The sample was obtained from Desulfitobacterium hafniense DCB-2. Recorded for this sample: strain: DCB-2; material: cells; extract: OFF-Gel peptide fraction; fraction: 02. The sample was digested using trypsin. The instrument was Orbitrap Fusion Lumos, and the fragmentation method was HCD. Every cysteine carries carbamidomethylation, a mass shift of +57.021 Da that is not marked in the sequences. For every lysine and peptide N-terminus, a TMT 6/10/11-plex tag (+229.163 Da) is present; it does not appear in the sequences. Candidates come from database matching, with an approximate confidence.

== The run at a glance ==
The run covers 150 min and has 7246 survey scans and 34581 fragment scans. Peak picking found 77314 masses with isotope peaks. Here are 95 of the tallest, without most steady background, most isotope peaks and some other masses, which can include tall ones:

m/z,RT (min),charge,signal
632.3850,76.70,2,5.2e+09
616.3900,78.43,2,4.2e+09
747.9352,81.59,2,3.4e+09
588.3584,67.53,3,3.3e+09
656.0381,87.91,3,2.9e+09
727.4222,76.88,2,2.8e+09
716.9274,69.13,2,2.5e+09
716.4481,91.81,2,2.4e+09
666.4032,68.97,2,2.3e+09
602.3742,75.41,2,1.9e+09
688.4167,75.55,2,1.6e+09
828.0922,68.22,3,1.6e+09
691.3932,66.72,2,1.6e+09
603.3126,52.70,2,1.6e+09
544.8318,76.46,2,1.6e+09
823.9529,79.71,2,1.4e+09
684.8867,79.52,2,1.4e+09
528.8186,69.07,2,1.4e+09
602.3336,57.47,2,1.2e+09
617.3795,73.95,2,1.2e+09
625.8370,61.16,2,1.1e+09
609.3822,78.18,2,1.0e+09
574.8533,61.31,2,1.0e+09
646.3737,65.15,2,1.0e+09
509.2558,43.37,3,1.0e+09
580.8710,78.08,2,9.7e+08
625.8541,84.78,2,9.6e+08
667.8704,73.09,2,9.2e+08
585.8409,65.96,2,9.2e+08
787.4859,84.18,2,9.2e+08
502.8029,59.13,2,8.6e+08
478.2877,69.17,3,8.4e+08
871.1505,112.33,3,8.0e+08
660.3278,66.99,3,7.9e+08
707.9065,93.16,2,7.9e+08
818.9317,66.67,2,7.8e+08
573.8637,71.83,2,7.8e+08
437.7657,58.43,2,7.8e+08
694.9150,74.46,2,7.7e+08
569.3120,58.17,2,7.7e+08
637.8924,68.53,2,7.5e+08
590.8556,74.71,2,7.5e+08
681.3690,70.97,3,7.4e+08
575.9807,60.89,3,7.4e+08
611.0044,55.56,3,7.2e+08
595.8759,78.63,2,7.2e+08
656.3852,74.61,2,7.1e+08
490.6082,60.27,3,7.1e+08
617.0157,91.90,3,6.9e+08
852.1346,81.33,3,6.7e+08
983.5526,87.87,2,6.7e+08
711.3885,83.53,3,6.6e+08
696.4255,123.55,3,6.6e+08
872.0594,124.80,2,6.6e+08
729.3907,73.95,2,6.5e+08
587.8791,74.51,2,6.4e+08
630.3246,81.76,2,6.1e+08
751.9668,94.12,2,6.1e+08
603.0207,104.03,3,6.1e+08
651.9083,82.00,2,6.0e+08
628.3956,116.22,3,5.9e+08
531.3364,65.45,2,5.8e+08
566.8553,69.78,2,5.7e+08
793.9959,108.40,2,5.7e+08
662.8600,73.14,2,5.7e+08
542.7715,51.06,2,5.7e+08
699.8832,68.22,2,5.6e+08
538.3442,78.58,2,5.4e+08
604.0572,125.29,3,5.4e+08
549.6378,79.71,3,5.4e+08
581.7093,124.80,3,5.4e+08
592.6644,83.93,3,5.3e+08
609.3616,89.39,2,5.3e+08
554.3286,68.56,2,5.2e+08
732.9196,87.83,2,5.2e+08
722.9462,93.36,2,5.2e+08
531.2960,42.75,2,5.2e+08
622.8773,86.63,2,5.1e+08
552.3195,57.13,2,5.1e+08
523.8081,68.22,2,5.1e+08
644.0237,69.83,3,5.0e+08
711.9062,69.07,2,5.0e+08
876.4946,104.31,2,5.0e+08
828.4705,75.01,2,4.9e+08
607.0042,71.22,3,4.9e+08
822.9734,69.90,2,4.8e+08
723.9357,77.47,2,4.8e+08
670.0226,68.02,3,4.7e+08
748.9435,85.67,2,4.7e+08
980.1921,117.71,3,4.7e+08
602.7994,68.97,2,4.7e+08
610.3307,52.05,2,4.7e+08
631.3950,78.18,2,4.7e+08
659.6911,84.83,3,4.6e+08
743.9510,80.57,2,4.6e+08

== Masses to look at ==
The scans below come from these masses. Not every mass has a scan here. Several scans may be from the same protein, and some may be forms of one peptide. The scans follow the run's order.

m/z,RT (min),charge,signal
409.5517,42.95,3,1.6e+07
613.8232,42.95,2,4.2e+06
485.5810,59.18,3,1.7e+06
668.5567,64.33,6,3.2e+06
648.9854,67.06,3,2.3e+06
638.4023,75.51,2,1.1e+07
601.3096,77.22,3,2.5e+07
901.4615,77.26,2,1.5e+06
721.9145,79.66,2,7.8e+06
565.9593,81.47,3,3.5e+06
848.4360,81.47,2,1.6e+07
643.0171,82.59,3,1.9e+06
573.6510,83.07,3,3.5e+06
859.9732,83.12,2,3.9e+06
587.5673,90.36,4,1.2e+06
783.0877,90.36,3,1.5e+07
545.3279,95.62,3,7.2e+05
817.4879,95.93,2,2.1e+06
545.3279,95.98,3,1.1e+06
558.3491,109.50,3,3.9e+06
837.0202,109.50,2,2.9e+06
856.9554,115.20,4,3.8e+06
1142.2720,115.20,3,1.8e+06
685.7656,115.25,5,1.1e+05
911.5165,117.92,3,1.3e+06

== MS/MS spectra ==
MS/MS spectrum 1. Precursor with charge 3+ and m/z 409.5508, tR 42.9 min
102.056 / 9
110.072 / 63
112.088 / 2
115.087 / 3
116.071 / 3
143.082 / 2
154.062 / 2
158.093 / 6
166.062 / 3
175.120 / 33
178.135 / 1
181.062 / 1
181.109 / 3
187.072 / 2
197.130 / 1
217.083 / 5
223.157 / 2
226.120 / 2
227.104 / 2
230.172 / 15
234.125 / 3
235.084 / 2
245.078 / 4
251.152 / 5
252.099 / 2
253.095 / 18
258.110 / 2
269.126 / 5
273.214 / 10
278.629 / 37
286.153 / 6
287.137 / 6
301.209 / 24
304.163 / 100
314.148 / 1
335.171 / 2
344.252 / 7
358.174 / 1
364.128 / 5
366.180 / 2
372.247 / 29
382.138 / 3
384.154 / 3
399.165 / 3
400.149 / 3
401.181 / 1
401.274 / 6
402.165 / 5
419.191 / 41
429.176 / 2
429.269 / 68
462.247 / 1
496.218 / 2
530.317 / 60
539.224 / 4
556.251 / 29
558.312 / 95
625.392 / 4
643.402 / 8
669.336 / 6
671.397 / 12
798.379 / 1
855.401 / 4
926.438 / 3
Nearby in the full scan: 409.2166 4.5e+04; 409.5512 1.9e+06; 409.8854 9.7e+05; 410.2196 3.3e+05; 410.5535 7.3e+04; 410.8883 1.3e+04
Likeliest peptide: AAGELHDER
Conf.: 99%
Protein: Peptidase U62 modulator of DNA gyrase (Dhaf_4088, B8FT81)
Marked peaks: {"immonium E": 102.056, "immonium H": 110.072, "immonium R-NH3": 112.088, "y1-NH3": 158.093, "y1": 175.120, "int(GE)": 187.072, "int(DE-CO)": 217.083, "int(LH-CO)": 223.157, "intact tag": 230.172, "int(DE)": 245.078, "int(LH)": 251.152, "int(HD)": 253.095, "int(AGE)": 258.110, "a1": 273.214, "y4 2+": 278.629, "y2-H2O": 286.153, "y2-NH3": 287.137, "b1": 301.209, "y2": 304.163, "y5 2+": 335.171, "a2": 344.252, "int(HDE-H2O)": 364.128, "int(LHD)": 366.180, "b2": 372.247, "int(HDE)": 382.138, "y3-H2O": 401.181, "a3": 401.274, "y3-NH3": 402.165, "y3": 419.191, "b3": 429.269, "b7 2+": 462.247, "a4": 530.317, "y4-NH3": 539.224, "y4": 556.251, "b4": 558.312, "a5": 643.402, "y5": 669.336, "b5": 671.397, "y6": 798.379, "y7": 855.401, "y8": 926.438}

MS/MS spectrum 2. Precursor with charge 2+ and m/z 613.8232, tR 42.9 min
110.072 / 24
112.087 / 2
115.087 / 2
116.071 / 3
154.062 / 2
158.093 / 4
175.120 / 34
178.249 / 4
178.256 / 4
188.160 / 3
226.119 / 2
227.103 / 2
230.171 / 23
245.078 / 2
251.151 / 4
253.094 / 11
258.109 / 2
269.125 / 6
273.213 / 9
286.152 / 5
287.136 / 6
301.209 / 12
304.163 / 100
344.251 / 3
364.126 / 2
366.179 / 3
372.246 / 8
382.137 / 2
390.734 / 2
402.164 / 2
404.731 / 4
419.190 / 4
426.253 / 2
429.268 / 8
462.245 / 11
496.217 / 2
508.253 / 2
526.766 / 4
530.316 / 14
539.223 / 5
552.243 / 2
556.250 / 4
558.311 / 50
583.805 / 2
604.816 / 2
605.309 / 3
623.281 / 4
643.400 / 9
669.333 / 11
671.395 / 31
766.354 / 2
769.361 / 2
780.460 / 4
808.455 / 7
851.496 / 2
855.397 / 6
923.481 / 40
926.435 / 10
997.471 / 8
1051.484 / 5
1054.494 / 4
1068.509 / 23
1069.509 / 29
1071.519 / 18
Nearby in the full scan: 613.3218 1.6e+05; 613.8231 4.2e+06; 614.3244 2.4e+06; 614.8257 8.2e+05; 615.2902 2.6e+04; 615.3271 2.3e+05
The same neutral mass as scan 1, at another charge and at about the same time. The peaks in common include that scan's b7 2+, y1, y2, y3, y4, y5, y7 and y8.
Likeliest peptide: AAGELHDER
Conf.: 99%
Protein: Peptidase U62 modulator of DNA gyrase (Dhaf_4088, B8FT81)
Marked peaks: {"immonium H": 110.072, "immonium R-NH3": 112.087, "y1-NH3": 158.093, "y1": 175.120, "intact tag": 230.171, "int(DE)": 245.078, "int(LH)": 251.151, "int(HD)": 253.094, "int(AGE)": 258.109, "a1": 273.213, "y2-H2O": 286.152, "y2-NH3": 287.136, "b1": 301.209, "y2": 304.163, "a2": 344.251, "int(HDE-H2O)": 364.126, "int(LHD)": 366.179, "b2": 372.246, "int(HDE)": 382.137, "y3-NH3": 402.164, "b6 2+": 404.731, "y3": 419.190, "b3": 429.268, "b7 2+": 462.245, "b8 2+": 526.766, "a4": 530.316, "y4-NH3": 539.223, "y4": 556.250, "b4": 558.311, "precursor-H2O 2+": 604.816, "precursor-NH3 2+": 605.309, "a5": 643.400, "y5": 669.333, "b5": 671.395, "a6": 780.460, "b6": 808.455, "y7": 855.397, "b7": 923.481, "y8": 926.435}

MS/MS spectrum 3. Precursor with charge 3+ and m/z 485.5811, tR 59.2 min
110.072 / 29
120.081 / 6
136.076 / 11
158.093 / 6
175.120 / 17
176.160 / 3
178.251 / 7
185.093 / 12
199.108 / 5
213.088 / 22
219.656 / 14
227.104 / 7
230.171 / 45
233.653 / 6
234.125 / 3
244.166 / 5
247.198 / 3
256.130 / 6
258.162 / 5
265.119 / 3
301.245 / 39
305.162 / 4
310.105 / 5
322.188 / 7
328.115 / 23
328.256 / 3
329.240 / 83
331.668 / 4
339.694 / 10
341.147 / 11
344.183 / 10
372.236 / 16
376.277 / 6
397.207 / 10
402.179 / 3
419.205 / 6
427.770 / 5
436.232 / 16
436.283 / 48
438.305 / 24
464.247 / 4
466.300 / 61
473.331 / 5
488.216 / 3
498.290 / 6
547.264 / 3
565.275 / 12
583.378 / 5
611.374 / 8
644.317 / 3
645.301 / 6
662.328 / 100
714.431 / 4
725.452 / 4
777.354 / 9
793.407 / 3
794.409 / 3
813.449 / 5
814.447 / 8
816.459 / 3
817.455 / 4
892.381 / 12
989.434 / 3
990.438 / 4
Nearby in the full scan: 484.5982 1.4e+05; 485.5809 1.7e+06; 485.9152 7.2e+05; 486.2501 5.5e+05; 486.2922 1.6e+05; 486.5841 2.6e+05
Likeliest peptide: VHPDDPENFR
Conf.: 99%
Protein: O-acetylhomoserine/O-acetylserine sulfhydrylase (Dhaf_1146, B8G0Z0)
Marked peaks: {"immonium H": 110.072, "immonium F": 120.081, "y1-NH3": 158.093, "y1": 175.120, "int(PD-CO)": 185.093, "int(PE-CO)": 199.108, "int(PD)": 213.088, "int(PE)": 227.104, "intact tag": 230.171, "b2 2+": 233.653, "a1": 301.245, "y2-NH3": 305.162, "y2": 322.188, "int(PDD)": 328.115, "b1": 329.240, "y5 2+": 331.668, "b4 2+": 339.694, "int(PEN)": 341.147, "b5 2+": 397.207, "y3-NH3": 419.205, "y3": 436.232, "a2": 438.305, "b2": 466.300, "int(PENF)": 488.216, "y4-H2O": 547.264, "y4": 565.275, "y5-H2O": 644.317, "y5-NH3": 645.301, "y5": 662.328, "y6": 777.354, "b5": 793.407, "y7": 892.381, "y8": 989.434, "y8 isotope": 990.438}

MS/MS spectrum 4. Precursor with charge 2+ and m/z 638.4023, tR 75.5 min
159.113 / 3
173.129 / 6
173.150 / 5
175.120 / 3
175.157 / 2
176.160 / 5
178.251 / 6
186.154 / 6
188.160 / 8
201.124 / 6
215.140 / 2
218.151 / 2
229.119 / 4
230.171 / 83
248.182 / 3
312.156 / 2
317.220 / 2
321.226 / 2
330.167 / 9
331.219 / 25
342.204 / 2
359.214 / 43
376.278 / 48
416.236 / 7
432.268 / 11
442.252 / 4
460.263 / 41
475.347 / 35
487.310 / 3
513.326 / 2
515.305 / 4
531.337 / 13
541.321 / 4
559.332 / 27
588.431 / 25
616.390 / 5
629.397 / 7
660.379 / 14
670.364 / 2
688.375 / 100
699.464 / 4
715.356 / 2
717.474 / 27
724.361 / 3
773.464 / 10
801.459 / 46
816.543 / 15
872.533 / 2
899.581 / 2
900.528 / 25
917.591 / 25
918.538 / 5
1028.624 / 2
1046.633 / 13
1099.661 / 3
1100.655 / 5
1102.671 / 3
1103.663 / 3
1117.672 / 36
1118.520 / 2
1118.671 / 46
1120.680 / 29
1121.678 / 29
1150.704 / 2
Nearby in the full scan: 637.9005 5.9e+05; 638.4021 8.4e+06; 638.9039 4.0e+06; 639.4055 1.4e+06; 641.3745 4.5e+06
Likeliest peptide: ETVEIVK
Conf.: 99%
Protein: Peptidase U62 modulator of DNA gyrase (Dhaf_4088, B8FT81)
Marked peaks: {"int(TV-CO)": 173.129, "int(TV)": 201.124, "int(VE)": 229.119, "intact tag": 230.171, "int(TVE-H2O)": 312.156, "int(TVE)": 330.167, "a1": 331.219, "int(VEI)": 342.204, "b1": 359.214, "y1": 376.278, "a2": 432.268, "b2-H2O": 442.252, "b2": 460.263, "y2": 475.347, "a3": 531.337, "b3-H2O": 541.321, "b3": 559.332, "y3": 588.431, "precursor-H2O 2+": 629.397, "a4": 660.379, "b4-H2O": 670.364, "b4": 688.375, "y4-H2O": 699.464, "y4": 717.474, "a5": 773.464, "b5": 801.459, "y5": 816.543, "a6": 872.533, "y6-H2O": 899.581, "b6": 900.528, "y6": 917.591}

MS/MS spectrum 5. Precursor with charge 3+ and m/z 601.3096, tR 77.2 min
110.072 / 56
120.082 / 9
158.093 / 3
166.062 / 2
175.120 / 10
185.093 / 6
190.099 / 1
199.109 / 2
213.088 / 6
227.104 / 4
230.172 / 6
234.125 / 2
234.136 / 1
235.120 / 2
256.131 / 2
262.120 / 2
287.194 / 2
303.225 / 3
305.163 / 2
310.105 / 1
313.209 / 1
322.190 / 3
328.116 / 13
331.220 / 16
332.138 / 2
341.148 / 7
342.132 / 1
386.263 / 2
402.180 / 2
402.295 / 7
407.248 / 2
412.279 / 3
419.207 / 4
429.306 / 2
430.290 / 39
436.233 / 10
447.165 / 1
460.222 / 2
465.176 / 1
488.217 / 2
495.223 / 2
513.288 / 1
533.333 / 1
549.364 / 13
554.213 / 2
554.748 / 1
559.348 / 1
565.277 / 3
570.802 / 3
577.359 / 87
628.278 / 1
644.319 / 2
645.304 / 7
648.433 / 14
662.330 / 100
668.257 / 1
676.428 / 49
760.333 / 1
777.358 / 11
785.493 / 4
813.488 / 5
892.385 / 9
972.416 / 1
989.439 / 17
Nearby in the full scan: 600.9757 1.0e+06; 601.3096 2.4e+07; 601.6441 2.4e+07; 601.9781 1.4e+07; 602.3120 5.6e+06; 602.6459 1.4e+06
Against scan 3, this peptide measures about 347.19 Da heavier. The peaks in common include that scan's y1, y2, y3, y4, y5, y6, y7 and y8. Shifted by that mass, divided by the ion's charge: that scan's b1 to 676.428 (b4 here), b2 to 813.488 (b5 here), b2 2+ to 407.248 (b5 2+ here), b4 2+ to 513.288 (b7 2+ here), b5 2+ to 570.802 (b8 2+ here).
Likeliest peptide: TVFVHPDDPENFR
Conf.: 99%
Protein: O-acetylhomoserine/O-acetylserine sulfhydrylase (Dhaf_1146, B8G0Z0)
Marked peaks: {"immonium H": 110.072, "immonium F": 120.082, "y1-NH3": 158.093, "y1": 175.120, "int(PD-CO)": 185.093, "int(PE-CO)": 199.109, "int(PD)": 213.088, "int(PE)": 227.104, "intact tag": 230.172, "int(NF-CO)": 234.125, "int(HP)": 235.120, "int(NF)": 262.120, "a1": 303.225, "y2-NH3": 305.163, "y2": 322.190, "int(PDD)": 328.116, "b1": 331.220, "int(PEN)": 341.148, "int(DPE)": 342.132, "a2": 402.295, "b5 2+": 407.248, "b2-H2O": 412.279, "y3-NH3": 419.207, "b2": 430.290, "y3": 436.233, "int(HPDD)": 465.176, "int(PENF)": 488.217, "y8 2+": 495.223, "b7 2+": 513.288, "a3": 549.364, "int(PDDPE)": 554.213, "y9-H2O 2+": 554.748, "b3-H2O": 559.348, "y4": 565.277, "b8 2+": 570.802, "b3": 577.359, "y5-H2O": 644.319, "y5-NH3": 645.304, "a4": 648.433, "y5": 662.330, "int(PDDPEN)": 668.257, "b4": 676.428, "y6-NH3": 760.333, "y6": 777.358, "a5": 785.493, "b5": 813.488, "y7": 892.385, "y8-NH3": 972.416, "y8": 989.439}

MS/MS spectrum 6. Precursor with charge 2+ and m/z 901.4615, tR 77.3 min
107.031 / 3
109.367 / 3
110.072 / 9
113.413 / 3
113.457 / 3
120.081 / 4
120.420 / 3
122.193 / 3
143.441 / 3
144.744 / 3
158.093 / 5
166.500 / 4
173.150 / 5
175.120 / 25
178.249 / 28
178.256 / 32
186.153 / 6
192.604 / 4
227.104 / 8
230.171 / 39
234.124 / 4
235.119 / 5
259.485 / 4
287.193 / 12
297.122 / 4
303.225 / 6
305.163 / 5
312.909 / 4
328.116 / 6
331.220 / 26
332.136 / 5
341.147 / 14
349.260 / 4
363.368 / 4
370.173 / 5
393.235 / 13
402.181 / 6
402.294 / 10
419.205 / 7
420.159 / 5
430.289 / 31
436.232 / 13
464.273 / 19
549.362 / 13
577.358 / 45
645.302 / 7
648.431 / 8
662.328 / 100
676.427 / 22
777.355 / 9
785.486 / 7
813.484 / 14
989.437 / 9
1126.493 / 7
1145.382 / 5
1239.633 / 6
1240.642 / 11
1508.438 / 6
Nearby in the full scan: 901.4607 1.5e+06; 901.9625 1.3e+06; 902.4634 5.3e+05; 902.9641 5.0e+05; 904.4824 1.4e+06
Same neutral mass as scan 5, in a different charge state and at about the same time. Recurring here: that scan's b3, b4, b5, y1, y3, y5, y6 and y8.
Likeliest peptide: TVFVHPDDPENFR
Conf.: 99%
Protein: O-acetylhomoserine/O-acetylserine sulfhydrylase (Dhaf_1146, B8G0Z0)
Marked peaks: {"immonium H": 110.072, "immonium F": 120.081, "y1-NH3": 158.093, "y1": 175.120, "int(PE)": 227.104, "intact tag": 230.171, "int(HP)": 235.119, "a1": 303.225, "y2-NH3": 305.163, "int(PDD)": 328.116, "b1": 331.220, "int(PEN)": 341.147, "a2": 402.294, "y3-NH3": 419.205, "b2": 430.289, "y3": 436.232, "a3": 549.362, "b3": 577.358, "y5-NH3": 645.302, "a4": 648.431, "y5": 662.328, "b4": 676.427, "y6": 777.355, "a5": 785.486, "b5": 813.484, "y8": 989.437, "y9": 1126.493}

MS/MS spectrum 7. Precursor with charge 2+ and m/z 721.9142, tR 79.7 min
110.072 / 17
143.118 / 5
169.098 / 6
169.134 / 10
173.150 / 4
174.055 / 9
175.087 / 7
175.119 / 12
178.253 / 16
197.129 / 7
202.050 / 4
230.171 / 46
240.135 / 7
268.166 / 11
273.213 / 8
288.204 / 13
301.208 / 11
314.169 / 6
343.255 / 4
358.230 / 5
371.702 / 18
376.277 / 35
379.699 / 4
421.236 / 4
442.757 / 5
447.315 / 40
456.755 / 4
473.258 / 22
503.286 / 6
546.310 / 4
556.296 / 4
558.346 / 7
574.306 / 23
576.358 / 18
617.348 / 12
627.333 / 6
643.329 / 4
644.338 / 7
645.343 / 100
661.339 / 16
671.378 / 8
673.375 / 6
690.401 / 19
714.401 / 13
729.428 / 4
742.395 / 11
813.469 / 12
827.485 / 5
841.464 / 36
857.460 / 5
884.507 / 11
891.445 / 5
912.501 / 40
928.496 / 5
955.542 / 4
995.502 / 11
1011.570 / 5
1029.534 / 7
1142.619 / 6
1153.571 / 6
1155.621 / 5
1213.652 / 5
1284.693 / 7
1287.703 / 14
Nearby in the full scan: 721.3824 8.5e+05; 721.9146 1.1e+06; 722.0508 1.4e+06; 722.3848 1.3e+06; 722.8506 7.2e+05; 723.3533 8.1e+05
Likeliest peptide: ALGGGEIGAAELR
Conf.: 90%
Protein: Radical SAM domain protein (Dhaf_1926, B8FR51)
Marked peaks: {"y1": 175.119, "intact tag": 230.171, "a1": 273.213, "y2": 288.204, "b1": 301.208, "b6": 714.401, "y7": 729.428, "b7": 827.485, "b8": 884.507, "b9": 955.542, "y11": 1029.534, "y12": 1142.619, "b11": 1155.621}

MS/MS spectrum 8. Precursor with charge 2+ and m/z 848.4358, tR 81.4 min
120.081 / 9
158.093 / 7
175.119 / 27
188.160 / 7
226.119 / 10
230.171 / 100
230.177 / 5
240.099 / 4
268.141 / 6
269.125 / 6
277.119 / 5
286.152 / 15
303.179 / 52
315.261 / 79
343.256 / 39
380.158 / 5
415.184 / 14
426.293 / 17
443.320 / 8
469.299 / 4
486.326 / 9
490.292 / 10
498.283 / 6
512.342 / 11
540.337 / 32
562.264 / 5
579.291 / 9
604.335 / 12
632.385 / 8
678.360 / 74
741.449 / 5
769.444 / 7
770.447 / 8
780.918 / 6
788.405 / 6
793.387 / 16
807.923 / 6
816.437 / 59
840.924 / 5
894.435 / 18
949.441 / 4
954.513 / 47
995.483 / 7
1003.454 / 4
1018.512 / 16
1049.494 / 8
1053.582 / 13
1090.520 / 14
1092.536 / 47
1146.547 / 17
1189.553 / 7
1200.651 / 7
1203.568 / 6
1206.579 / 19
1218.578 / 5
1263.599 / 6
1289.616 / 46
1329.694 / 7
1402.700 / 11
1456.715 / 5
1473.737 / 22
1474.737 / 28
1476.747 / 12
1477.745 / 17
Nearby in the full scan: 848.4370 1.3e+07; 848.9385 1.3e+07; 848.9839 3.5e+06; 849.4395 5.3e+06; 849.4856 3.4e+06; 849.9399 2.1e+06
Likeliest peptide: IM[+15.9949]NPTTDVFEQR
Conf.: 99%
Protein: O-acetylhomoserine/O-acetylserine sulfhydrylase (Dhaf_1146, B8G0Z0)
Marked peaks: {"immonium F": 120.081, "y1-NH3": 158.093, "y1": 175.119, "intact tag": 230.171, "int(FE)": 277.119, "y2-NH3": 286.152, "y2": 303.179, "a1": 315.261, "b1": 343.256, "int(PTTD)": 415.184, "b2-CH4SO": 426.293, "b2": 490.292, "b3-CH4SO": 540.337, "y4-NH3": 562.264, "y4": 579.291, "b3": 604.335, "y5": 678.360, "y6": 793.387, "precursor-CH4SO 2+": 816.437, "y7": 894.435, "b7-CH4SO": 954.513, "y8": 995.483, "b7": 1018.512, "b8-CH4SO": 1053.582, "y9": 1092.536, "y10-NH3": 1189.553, "b9-CH4SO": 1200.651, "y10": 1206.579, "y11-CH4SO": 1289.616, "b10-CH4SO": 1329.694}

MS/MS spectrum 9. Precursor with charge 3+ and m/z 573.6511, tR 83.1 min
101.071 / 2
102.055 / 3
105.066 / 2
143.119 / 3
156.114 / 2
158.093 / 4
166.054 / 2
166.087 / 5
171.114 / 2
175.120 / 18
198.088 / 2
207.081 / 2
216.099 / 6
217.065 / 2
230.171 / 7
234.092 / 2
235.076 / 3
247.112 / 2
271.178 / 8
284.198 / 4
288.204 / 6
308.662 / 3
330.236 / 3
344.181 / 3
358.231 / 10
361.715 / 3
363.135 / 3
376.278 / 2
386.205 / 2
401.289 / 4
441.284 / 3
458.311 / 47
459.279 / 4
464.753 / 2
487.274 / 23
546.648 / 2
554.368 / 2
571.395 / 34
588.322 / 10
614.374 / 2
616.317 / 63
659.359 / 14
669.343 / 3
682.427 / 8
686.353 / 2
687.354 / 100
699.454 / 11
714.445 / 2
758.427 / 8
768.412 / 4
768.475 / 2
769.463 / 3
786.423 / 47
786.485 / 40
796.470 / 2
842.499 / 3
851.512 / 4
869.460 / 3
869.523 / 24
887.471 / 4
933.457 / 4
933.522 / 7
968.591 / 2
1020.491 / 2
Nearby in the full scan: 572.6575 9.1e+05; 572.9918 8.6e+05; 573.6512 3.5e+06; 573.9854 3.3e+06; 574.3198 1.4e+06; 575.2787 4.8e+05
Likeliest peptide: QEEAVM[+15.9949]SQIGLLR
Conf.: 99%
Protein: Endoribonuclease YbeY (ybeY, B8FUL3)
Marked peaks: {"immonium Q": 101.071, "immonium E": 102.055, "int(AV-CO)": 143.119, "y1-NH3": 158.093, "int(AV)": 171.114, "y1": 175.120, "int(SQ-H2O)": 198.088, "int(M[+15.9949]S-CO)": 207.081, "int(SQ)": 216.099, "int(M[+15.9949]S-H2O)": 217.065, "intact tag": 230.171, "int(M[+15.9949]S)": 235.076, "int(VM[+15.9949])": 247.112, "y2-NH3": 271.178, "int(IGL)": 284.198, "y2": 288.204, "a1": 330.236, "b1": 358.231, "int(M[+15.9949]SQ)": 363.135, "int(SQIG)": 386.205, "y3": 401.289, "y4-NH3": 441.284, "y4": 458.311, "a2": 459.279, "b2": 487.274, "y5-NH3": 554.368, "y5": 571.395, "a3": 588.322, "b3": 616.317, "a4": 659.359, "b4-H2O": 669.343, "y6-NH3": 682.427, "b4": 687.354, "y6": 699.454, "a5": 758.427, "b5-H2O": 768.412, "y7-H2O": 768.475, "y7-NH3": 769.463, "b5": 786.423, "y7": 786.485, "b6-CH4SO": 869.460, "y8-CH4SO": 869.523, "b6": 933.457, "y8": 933.522, "y9-CH4SO": 968.591, "b7": 1020.491}

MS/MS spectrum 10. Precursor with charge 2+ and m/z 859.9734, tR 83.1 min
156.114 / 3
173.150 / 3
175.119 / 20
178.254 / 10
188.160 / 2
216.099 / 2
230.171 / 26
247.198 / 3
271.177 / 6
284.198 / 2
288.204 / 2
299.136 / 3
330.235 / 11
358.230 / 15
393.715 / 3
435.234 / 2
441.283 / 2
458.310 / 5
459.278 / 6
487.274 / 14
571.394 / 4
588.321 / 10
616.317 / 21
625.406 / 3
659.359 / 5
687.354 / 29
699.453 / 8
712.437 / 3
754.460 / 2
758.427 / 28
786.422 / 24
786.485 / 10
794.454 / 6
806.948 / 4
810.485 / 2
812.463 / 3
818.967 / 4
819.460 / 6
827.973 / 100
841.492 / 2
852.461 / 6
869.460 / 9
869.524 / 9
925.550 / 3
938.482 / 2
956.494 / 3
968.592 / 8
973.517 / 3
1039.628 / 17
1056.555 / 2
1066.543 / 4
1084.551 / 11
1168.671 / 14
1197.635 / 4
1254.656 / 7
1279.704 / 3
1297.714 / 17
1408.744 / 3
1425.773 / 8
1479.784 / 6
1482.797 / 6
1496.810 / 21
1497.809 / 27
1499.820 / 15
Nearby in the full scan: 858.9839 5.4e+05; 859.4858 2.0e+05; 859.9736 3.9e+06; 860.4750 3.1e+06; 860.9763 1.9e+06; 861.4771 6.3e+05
The same neutral mass as scan 9, at another charge and at about the same time. Shared peaks include that scan's b4, b5, y1, y2, y4, y5, y6 and y7.
Likeliest peptide: QEEAVM[+15.9949]SQIGLLR
Conf.: 99%
Protein: Endoribonuclease YbeY (ybeY, B8FUL3)
Marked peaks: {"y1": 175.119, "intact tag": 230.171, "y2-NH3": 271.177, "int(IGL)": 284.198, "y2": 288.204, "a1": 330.235, "b1": 358.230, "y4-NH3": 441.283, "y4": 458.310, "a2": 459.278, "b2": 487.274, "y5": 571.394, "a3": 588.321, "b3": 616.317, "a4": 659.359, "b4": 687.354, "y6": 699.453, "a5": 758.427, "b5": 786.422, "y7": 786.485, "precursor-CH4SO 2+": 827.973, "b6-CH4SO": 869.460, "y8-CH4SO": 869.524, "b7-CH4SO": 956.494, "y9-CH4SO": 968.592, "y10-CH4SO": 1039.628, "b8-CH4SO": 1084.551, "y11-CH4SO": 1168.671, "b9-CH4SO": 1197.635, "b10-CH4SO": 1254.656, "y12-CH4SO": 1297.714}

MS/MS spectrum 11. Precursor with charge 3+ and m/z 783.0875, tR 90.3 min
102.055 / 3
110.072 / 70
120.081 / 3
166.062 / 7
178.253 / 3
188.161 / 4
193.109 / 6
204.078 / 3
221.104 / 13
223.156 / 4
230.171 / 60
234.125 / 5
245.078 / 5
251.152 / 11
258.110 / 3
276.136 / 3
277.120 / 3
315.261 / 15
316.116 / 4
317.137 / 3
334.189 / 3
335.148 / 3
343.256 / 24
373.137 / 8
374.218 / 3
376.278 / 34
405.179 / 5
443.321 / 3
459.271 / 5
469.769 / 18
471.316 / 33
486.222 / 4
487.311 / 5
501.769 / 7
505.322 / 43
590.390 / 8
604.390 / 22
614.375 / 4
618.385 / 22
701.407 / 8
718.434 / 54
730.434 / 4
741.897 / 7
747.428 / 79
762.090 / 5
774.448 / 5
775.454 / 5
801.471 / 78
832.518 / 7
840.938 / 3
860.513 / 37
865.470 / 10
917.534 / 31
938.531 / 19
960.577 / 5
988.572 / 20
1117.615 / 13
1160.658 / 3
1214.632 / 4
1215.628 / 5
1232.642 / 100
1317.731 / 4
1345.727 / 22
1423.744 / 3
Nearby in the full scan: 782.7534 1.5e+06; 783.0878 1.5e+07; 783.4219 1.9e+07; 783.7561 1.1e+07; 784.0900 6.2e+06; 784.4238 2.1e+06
Likeliest peptide: IQFEIGAEDIHM[+15.9949]NVEK
Conf.: 99%
Protein: Argininosuccinate lyase (argH, B8FWX3)
Marked peaks: {"immonium E": 102.055, "immonium H": 110.072, "immonium F": 120.081, "int(IH-CO)": 223.156, "intact tag": 230.171, "int(ED)": 245.078, "int(IH)": 251.152, "int(GAE)": 258.110, "int(QF)": 276.136, "int(FE)": 277.120, "a1": 315.261, "int(AED)": 316.116, "b1": 343.256, "int(GAED)": 373.137, "y1": 376.278, "int(QFE)": 405.179, "a2": 443.321, "y6-CH4SO 2+": 469.769, "b2": 471.316, "y2-H2O": 487.311, "y6 2+": 501.769, "y2": 505.322, "a3": 590.390, "y3": 604.390, "b3": 618.385, "y4-NH3": 701.407, "y4": 718.434, "b11 2+": 741.897, "b4": 747.428, "y5-CH4SO": 801.471, "a5": 832.518, "b5": 860.513, "y5": 865.470, "b6": 917.534, "y6-CH4SO": 938.531, "a7": 960.577, "b7": 988.572, "b8": 1117.615, "b9-H2O": 1214.632, "b9-H2O isotope": 1215.628, "b9": 1232.642, "a10": 1317.731, "b10": 1345.727, "y11-CH4SO": 1423.744}

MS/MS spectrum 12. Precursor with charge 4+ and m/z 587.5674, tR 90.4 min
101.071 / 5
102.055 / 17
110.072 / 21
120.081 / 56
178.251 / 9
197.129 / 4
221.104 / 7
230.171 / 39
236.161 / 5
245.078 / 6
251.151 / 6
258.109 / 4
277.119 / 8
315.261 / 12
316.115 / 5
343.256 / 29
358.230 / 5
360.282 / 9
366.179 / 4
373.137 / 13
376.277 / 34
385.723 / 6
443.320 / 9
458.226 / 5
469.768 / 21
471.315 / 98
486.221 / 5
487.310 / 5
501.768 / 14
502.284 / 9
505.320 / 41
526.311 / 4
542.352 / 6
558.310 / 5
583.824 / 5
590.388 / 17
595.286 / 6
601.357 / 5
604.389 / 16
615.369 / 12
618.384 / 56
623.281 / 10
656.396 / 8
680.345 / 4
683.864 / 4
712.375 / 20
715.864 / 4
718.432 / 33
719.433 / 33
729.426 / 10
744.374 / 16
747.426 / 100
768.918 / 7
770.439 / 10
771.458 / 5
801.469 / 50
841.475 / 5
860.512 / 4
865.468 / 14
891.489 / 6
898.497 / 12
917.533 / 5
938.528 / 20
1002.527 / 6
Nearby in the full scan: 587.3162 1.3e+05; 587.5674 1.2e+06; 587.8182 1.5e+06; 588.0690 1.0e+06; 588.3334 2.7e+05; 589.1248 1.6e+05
The same neutral mass as scan 11, in a different charge state and at about the same time. The peaks in common include scan 11's b5, b6, y1, y2, y3, y4, y5 and y6 2+.
Likeliest peptide: IQFEIGAEDIHM[+15.9949]NVEK
Conf.: 99%
Protein: Argininosuccinate lyase (argH, B8FWX3)
Marked peaks: {"immonium Q": 101.071, "immonium E": 102.055, "immonium H": 110.072, "immonium F": 120.081, "intact tag": 230.171, "int(ED)": 245.078, "int(IH)": 251.151, "int(GAE)": 258.109, "int(FE)": 277.119, "a1": 315.261, "int(AED)": 316.115, "b1": 343.256, "int(DIH)": 366.179, "int(GAED)": 373.137, "y1": 376.277, "a2": 443.320, "y6-CH4SO 2+": 469.768, "b2": 471.315, "y2-H2O": 487.310, "y6 2+": 501.768, "y2": 505.320, "y7-CH4SO 2+": 526.311, "y7 2+": 558.310, "a3": 590.388, "b3-NH3": 601.357, "y3": 604.389, "b3": 618.384, "y9 2+": 680.345, "y10-CH4SO 2+": 683.864, "y11-CH4SO 2+": 712.375, "y10 2+": 715.864, "y4": 718.432, "a4": 719.433, "y11 2+": 744.374, "b4": 747.426, "y5-CH4SO": 801.469, "b5": 860.512, "y5": 865.468, "b6": 917.533, "y6-CH4SO": 938.528, "y6": 1002.527}

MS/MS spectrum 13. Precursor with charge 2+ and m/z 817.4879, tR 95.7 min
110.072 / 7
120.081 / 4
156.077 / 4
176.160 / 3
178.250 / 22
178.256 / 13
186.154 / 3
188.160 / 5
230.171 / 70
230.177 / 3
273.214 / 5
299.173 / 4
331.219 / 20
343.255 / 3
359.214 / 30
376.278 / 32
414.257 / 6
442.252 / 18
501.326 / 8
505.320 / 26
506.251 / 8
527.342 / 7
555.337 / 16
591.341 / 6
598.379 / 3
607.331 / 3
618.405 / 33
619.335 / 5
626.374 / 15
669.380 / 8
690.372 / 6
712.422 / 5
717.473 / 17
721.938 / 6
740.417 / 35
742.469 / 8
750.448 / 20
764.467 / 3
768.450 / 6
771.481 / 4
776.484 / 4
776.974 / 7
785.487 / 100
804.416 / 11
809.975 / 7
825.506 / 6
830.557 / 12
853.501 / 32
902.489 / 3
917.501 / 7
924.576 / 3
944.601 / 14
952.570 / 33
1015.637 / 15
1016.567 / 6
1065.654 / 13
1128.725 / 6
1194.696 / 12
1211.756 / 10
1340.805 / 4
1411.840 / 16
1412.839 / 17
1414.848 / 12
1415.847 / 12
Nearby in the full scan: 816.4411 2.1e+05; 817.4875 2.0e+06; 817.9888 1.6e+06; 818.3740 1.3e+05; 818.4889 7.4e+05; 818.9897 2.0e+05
Likeliest peptide: EM[+15.9949]LANLVIEK
Conf.: 99%
Protein: Uncharacterized protein (Dhaf_3797, B8FRQ3)
Marked peaks: {"intact tag": 230.171, "int(LAN)": 299.173, "a1": 331.219, "b1": 359.214, "y1": 376.278, "b2-CH4SO": 442.252, "y2": 505.320, "b2": 506.251, "b3-CH4SO": 555.337, "a3": 591.341, "y3": 618.405, "b3": 619.335, "b4-CH4SO": 626.374, "b4": 690.372, "y4": 717.473, "b5-CH4SO": 740.417, "precursor-CH4SO 2+": 785.487, "b5": 804.416, "y5": 830.557, "b6-CH4SO": 853.501, "b6": 917.501, "y6": 944.601, "b7-CH4SO": 952.570, "y7": 1015.637, "b7": 1016.567, "b8-CH4SO": 1065.654, "y8": 1128.725, "b9-CH4SO": 1194.696, "y9-CH4SO": 1211.756}

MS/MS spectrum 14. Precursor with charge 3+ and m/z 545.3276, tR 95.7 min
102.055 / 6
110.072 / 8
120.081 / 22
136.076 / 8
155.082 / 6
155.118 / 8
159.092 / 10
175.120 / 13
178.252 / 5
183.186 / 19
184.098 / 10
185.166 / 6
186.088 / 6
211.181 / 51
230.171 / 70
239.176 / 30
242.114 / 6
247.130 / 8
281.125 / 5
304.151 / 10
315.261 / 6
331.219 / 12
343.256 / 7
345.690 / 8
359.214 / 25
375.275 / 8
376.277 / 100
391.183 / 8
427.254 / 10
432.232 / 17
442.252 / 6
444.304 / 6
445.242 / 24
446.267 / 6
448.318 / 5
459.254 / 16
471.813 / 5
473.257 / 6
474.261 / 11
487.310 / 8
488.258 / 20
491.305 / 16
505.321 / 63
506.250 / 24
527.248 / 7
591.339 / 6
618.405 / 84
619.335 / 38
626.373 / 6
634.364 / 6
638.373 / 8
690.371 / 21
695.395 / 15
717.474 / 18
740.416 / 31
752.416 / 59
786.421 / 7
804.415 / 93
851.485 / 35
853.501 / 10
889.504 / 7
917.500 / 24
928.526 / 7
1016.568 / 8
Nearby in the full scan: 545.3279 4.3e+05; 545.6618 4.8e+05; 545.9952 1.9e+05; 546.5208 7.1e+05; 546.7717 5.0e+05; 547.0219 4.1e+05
The same neutral mass as scan 13, in a different charge state and at about the same time. Recurring here: that scan's b4, b5, b6, b7, y1, y2, y3 and y4.
Likeliest peptide: EM[+15.9949]LANLVIEK
Conf.: 99%
Protein: Uncharacterized protein (Dhaf_3797, B8FRQ3)
Marked peaks: {"immonium E": 102.055, "int(AN)": 186.088, "intact tag": 230.171, "a1": 331.219, "b1": 359.214, "y1": 376.277, "b2-CH4SO": 442.252, "y2-H2O": 487.310, "y2": 505.321, "b2": 506.250, "a3": 591.339, "y3": 618.405, "b3": 619.335, "b4-CH4SO": 626.373, "b4": 690.371, "y4": 717.474, "b5-CH4SO": 740.416, "b5": 804.415, "b6-CH4SO": 853.501, "a6": 889.504, "b6": 917.500, "b7": 1016.568}

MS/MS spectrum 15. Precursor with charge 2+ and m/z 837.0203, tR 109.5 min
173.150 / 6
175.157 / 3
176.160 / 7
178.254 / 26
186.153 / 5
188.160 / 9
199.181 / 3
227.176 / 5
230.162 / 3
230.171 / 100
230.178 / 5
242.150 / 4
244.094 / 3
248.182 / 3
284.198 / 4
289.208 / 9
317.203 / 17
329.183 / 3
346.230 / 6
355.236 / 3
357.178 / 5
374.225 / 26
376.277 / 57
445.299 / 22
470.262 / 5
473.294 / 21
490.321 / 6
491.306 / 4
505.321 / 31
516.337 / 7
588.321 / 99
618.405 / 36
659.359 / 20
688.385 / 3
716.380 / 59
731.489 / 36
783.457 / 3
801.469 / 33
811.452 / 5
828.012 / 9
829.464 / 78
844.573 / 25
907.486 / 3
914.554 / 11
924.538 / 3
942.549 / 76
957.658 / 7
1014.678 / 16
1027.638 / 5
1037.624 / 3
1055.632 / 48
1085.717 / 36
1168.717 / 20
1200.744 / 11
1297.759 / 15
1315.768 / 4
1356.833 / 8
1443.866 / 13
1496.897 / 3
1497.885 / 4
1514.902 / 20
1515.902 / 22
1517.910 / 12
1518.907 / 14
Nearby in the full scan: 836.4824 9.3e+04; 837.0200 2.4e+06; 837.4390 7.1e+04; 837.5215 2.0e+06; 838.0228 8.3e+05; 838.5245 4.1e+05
Likeliest peptide: SGVDAGLLLLEK
Conf.: 99%
Protein: Peptidase U62 modulator of DNA gyrase (Dhaf_4088, B8FT81)
Marked peaks: {"int(LL-CO)": 199.181, "int(LL)": 227.176, "intact tag": 230.171, "int(AGL)": 242.150, "int(DAG)": 244.094, "int(GLL)": 284.198, "a1": 289.208, "b1": 317.203, "a2": 346.230, "int(AGLL)": 355.236, "int(DAGL)": 357.178, "b2": 374.225, "y1": 376.277, "a3": 445.299, "b3": 473.294, "y2": 505.321, "b4": 588.321, "y3": 618.405, "b5": 659.359, "a6": 688.385, "b6": 716.380, "y4": 731.489, "a7": 801.469, "b7-H2O": 811.452, "precursor-H2O 2+": 828.012, "b7": 829.464, "y5": 844.573, "a8": 914.554, "b8-H2O": 924.538, "b8": 942.549, "y6": 957.658, "y7": 1014.678, "a9": 1027.638, "b9-H2O": 1037.624, "b9": 1055.632, "y8": 1085.717, "b10": 1168.717, "y9": 1200.744, "b11": 1297.759, "y11": 1356.833}

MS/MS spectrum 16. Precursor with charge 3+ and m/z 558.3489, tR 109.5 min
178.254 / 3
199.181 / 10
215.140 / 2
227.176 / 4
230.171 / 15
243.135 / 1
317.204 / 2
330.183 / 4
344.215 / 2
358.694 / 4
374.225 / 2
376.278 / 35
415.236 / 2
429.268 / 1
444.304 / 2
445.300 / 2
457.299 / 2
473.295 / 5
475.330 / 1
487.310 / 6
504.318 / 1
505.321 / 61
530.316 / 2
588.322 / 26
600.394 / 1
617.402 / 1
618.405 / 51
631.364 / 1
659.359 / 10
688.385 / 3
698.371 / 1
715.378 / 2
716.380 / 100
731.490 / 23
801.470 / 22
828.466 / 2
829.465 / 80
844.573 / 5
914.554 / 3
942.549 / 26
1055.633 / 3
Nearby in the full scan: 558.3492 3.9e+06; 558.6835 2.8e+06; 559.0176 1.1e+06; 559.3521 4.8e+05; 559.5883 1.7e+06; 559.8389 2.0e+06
Same neutral mass as scan 15, at another charge and at about the same time. The peaks in common include that scan's b7, b8, b9, y1, y2, y3, y4 and y5.
Likeliest peptide: SGVDAGLLLLEK
Conf.: 99%
Protein: Peptidase U62 modulator of DNA gyrase (Dhaf_4088, B8FT81)
Marked peaks: {"int(LL-CO)": 199.181, "int(LE-CO)": 215.140, "int(LL)": 227.176, "intact tag": 230.171, "int(LE)": 243.135, "b1": 317.204, "b2": 374.225, "y1": 376.278, "a3": 445.300, "b3": 473.295, "y2-H2O": 487.310, "y2": 505.321, "b4": 588.322, "y3-H2O": 600.394, "y3": 618.405, "a5": 631.364, "b5": 659.359, "a6": 688.385, "b6-H2O": 698.371, "b6": 716.380, "y4": 731.490, "a7": 801.470, "b7": 829.465, "y5": 844.573, "a8": 914.554, "b8": 942.549, "b9": 1055.633}

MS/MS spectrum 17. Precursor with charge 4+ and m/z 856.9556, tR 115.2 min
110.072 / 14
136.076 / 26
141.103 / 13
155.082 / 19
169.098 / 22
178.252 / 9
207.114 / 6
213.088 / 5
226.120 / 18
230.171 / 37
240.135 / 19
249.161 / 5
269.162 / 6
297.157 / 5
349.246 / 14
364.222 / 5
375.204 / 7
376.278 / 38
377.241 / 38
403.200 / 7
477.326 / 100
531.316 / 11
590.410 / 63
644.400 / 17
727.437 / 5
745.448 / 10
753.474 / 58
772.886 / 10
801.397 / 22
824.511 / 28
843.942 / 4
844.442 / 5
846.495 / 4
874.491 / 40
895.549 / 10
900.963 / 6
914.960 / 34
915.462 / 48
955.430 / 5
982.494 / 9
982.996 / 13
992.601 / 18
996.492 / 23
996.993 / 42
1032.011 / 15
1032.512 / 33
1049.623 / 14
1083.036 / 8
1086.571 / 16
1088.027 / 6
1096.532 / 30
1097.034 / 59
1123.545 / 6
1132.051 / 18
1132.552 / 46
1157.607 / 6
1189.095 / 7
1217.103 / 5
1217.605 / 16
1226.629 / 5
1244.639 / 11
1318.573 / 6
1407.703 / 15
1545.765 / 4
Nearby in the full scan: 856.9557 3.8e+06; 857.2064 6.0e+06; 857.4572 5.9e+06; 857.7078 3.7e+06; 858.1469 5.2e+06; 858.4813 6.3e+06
Likeliest peptide: FPGLTEPDASYHGLNYAEALGPAAYITK
Conf.: 99%
Protein: O-acetylhomoserine/O-acetylserine sulfhydrylase (Dhaf_1146, B8G0Z0)
Marked peaks: {"immonium H": 110.072, "immonium Y": 136.076, "int(PA-CO)": 141.103, "int(PG)": 155.082, "int(PA)": 169.098, "int(PD)": 213.088, "int(GPA)": 226.120, "intact tag": 230.171, "int(PAA)": 240.135, "int(GPAA)": 297.157, "a1": 349.246, "y1": 376.278, "b1": 377.241, "int(PAAY)": 403.200, "y2": 477.326, "b3": 531.316, "y3": 590.410, "b4": 644.400, "b5-H2O": 727.437, "b5": 745.448, "y4": 753.474, "b12 2+": 772.886, "b13 2+": 801.397, "y5": 824.511, "a6": 846.495, "b6": 874.491, "y6": 895.549, "b15 2+": 914.960, "b15 2+ isotope": 915.462, "y7": 992.601, "b16 2+": 996.492, "b16 2+ isotope": 996.993, "b17 2+": 1032.011, "b17 2+ isotope": 1032.512, "y8": 1049.623, "b8": 1086.571, "b18-NH3 2+": 1088.027, "b18 2+": 1096.532, "b18 2+ isotope": 1097.034, "b19-NH3 2+": 1123.545, "b19 2+": 1132.051, "b19 2+ isotope": 1132.552, "b9": 1157.607, "b21 2+": 1217.103, "b10-H2O": 1226.629, "b10": 1244.639, "b11": 1407.703}

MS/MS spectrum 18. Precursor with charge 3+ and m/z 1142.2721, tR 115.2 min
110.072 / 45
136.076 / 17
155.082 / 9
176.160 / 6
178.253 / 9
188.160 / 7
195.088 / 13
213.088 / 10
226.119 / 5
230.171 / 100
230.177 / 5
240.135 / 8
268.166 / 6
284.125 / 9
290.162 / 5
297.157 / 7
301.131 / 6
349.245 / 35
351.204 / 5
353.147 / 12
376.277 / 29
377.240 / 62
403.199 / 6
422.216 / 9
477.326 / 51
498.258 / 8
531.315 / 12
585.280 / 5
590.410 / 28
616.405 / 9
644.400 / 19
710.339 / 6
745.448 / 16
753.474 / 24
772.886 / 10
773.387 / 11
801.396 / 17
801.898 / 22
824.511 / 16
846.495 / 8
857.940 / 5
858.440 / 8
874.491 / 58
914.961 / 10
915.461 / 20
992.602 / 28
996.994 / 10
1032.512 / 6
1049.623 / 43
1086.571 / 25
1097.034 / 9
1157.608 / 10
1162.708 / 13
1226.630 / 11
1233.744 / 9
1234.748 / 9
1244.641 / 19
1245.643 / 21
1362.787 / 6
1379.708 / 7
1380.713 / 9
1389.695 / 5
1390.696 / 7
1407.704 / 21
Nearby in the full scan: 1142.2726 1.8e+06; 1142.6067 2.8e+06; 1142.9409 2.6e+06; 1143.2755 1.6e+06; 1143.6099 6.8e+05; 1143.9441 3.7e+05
Same neutral mass as scan 17, at another charge and at about the same time. Shared peaks include scan 17's b15 2+, y1, y2, y3, y4, y5, y7 and y8.
Likeliest peptide: FPGLTEPDASYHGLNYAEALGPAAYITK
Conf.: 99%
Protein: O-acetylhomoserine/O-acetylserine sulfhydrylase (Dhaf_1146, B8G0Z0)
Marked peaks: {"immonium H": 110.072, "immonium Y": 136.076, "int(PG)": 155.082, "int(HG)": 195.088, "int(PD)": 213.088, "int(GPA)": 226.119, "intact tag": 230.171, "int(PAA)": 240.135, "int(PGL)": 268.166, "int(PDA)": 284.125, "int(GPAA)": 297.157, "int(YH)": 301.131, "a1": 349.245, "y1": 376.277, "b1": 377.240, "int(PAAY)": 403.199, "int(HGLN)": 422.216, "y2": 477.326, "int(PGLTE)": 498.258, "b3": 531.315, "y3": 590.410, "a4": 616.405, "b4": 644.400, "b5": 745.448, "y4": 753.474, "b12 2+": 772.886, "b12 2+ isotope": 773.387, "b13 2+": 801.396, "b13 2+ isotope": 801.898, "y5": 824.511, "a6": 846.495, "b14 2+": 857.940, "b14 2+ isotope": 858.440, "b6": 874.491, "b15 2+": 914.961, "b15 2+ isotope": 915.461, "y7": 992.602, "y8": 1049.623, "b8": 1086.571, "b9": 1157.608, "y9": 1162.708, "b10-H2O": 1226.630, "y10": 1233.744, "y10 isotope": 1234.748, "b10": 1244.641, "b10 isotope": 1245.643, "y11": 1362.787, "a11": 1379.708, "a11 isotope": 1380.713, "b11-H2O": 1389.695, "b11-H2O isotope": 1390.696, "b11": 1407.704}

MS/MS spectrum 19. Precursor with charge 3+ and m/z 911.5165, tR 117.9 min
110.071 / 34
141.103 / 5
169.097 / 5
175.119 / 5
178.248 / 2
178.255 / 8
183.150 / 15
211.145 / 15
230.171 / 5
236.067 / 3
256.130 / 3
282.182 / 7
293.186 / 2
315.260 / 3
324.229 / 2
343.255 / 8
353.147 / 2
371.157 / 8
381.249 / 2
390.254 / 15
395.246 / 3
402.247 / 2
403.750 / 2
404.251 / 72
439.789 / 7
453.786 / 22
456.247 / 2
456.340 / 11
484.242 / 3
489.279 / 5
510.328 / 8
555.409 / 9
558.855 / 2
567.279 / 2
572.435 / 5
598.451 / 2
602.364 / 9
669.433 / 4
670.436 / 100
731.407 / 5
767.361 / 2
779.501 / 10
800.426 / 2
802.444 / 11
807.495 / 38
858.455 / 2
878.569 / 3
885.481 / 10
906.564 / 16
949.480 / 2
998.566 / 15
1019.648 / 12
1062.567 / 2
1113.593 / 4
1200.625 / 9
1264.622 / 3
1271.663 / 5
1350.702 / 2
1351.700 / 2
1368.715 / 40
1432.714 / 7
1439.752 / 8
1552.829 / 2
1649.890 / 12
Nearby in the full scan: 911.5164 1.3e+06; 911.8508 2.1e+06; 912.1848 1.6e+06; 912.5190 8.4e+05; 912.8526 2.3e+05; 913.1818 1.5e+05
Likeliest peptide: LLVDHVLPLAPASDLM[+15.9949]AEISQVR
Conf.: 50%
Next best: LLVDHVLPLAPASDLM[+15.9949]AELSQVR [50%]
Leucine and isoleucine cannot be told apart here.
Protein: Peptidase U62 modulator of DNA gyrase (Dhaf_4088, B8FT81)
Marked peaks, assuming the first: {"immonium H": 110.071, "int(AP-CO)": 141.103, "int(AP)": 169.097, "y1": 175.119, "int(LP-CO)": 183.150, "int(LP)": 211.145, "intact tag": 230.171, "int(PAS)": 256.130, "int(PLA)": 282.182, "a1": 315.260, "int(LPL)": 324.229, "b1": 343.255, "int(PASD)": 371.157, "b5-H2O 2+": 395.246, "y3": 402.247, "b5 2+": 404.251, "b6 2+": 453.786, "b2": 456.340, "int(PASDL)": 484.242, "y4": 489.279, "b7 2+": 510.328, "b3": 555.409, "b8 2+": 558.855, "y5": 602.364, "b4": 670.436, "y6": 731.407, "a5": 779.501, "y7": 802.444, "b5": 807.495, "a6": 878.569, "y8-CH4SO": 885.481, "b6": 906.564, "y8": 949.480, "y9-CH4SO": 998.566, "b7": 1019.648, "y9": 1062.567, "y10-CH4SO": 1113.593, "y11-CH4SO": 1200.625, "y11": 1264.622, "y12-CH4SO": 1271.663, "y13-CH4SO": 1368.715, "y13": 1432.714, "y14-CH4SO": 1439.752, "y15-CH4SO": 1552.829, "y16-CH4SO": 1649.890}

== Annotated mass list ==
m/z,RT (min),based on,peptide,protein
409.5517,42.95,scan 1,AAGELHDER,Peptidase U62 modulator of DNA gyrase (B8FT81)
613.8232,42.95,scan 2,AAGELHDER,Peptidase U62 modulator of DNA gyrase (B8FT81)
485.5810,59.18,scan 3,VHPDDPENFR,O-acetylhomoserine/O-acetylserine sulfhydrylase (B8G0Z0)
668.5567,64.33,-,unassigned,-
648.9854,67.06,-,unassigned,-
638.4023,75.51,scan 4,ETVEIVK,Peptidase U62 modulator of DNA gyrase (B8FT81)
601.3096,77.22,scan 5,TVFVHPDDPENFR,O-acetylhomoserine/O-acetylserine sulfhydrylase (B8G0Z0)
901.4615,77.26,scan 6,TVFVHPDDPENFR,O-acetylhomoserine/O-acetylserine sulfhydrylase (B8G0Z0)
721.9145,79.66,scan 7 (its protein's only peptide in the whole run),ALGGGEIGAAELR,Radical SAM domain protein (B8FR51) (rests on one peptide)
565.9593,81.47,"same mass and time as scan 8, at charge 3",IM[+15.9949]NPTTDVFEQR,O-acetylhomoserine/O-acetylserine sulfhydrylase (B8G0Z0)
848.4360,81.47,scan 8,IM[+15.9949]NPTTDVFEQR,O-acetylhomoserine/O-acetylserine sulfhydrylase (B8G0Z0)
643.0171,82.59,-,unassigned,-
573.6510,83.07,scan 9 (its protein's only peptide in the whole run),QEEAVM[+15.9949]SQIGLLR,ybeY (rests on one peptide)
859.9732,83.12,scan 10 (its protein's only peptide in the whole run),QEEAVM[+15.9949]SQIGLLR,ybeY (rests on one peptide)
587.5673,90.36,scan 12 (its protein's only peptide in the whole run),IQFEIGAEDIHM[+15.9949]NVEK,argH (rests on one peptide)
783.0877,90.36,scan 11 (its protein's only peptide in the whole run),IQFEIGAEDIHM[+15.9949]NVEK,argH (rests on one peptide)
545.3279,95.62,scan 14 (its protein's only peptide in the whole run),EM[+15.9949]LANLVIEK,Uncharacterized protein (B8FRQ3) (rests on one peptide)
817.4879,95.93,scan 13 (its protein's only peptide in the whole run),EM[+15.9949]LANLVIEK,Uncharacterized protein (B8FRQ3) (rests on one peptide)
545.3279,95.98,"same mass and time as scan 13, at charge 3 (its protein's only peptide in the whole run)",EM[+15.9949]LANLVIEK,Uncharacterized protein (B8FRQ3) (rests on one peptide)
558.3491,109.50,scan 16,SGVDAGLLLLEK,Peptidase U62 modulator of DNA gyrase (B8FT81)
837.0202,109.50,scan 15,SGVDAGLLLLEK,Peptidase U62 modulator of DNA gyrase (B8FT81)
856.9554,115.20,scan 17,FPGLTEPDASYHGLNYAEALGPAAYITK,O-acetylhomoserine/O-acetylserine sulfhydrylase (B8G0Z0)
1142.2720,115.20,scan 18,FPGLTEPDASYHGLNYAEALGPAAYITK,O-acetylhomoserine/O-acetylserine sulfhydrylase (B8G0Z0)
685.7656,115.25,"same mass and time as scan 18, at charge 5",FPGLTEPDASYHGLNYAEALGPAAYITK,O-acetylhomoserine/O-acetylserine sulfhydrylase (B8G0Z0)
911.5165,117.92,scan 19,LLVDHVLPLAPASDLM[+15.9949]AEISQVR (I or L uncertain),Peptidase U62 modulator of DNA gyrase (B8FT81)

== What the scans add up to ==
- Scans 1, 2, 4, 15, 16 and 19: 4 peptides of Peptidase U62 modulator of DNA gyrase (Dhaf_4088, B8FT81). These scans cover residues 201-212, 314-320, 363-385 and 390-398 of its 498 residues.
- Scans 3, 5, 6, 8, 17 and 18: 4 peptides of O-acetylhomoserine/O-acetylserine sulfhydrylase (Dhaf_1146, B8G0Z0). These scans cover residues 60-71, 130-142 and 236-263 of its 429 residues.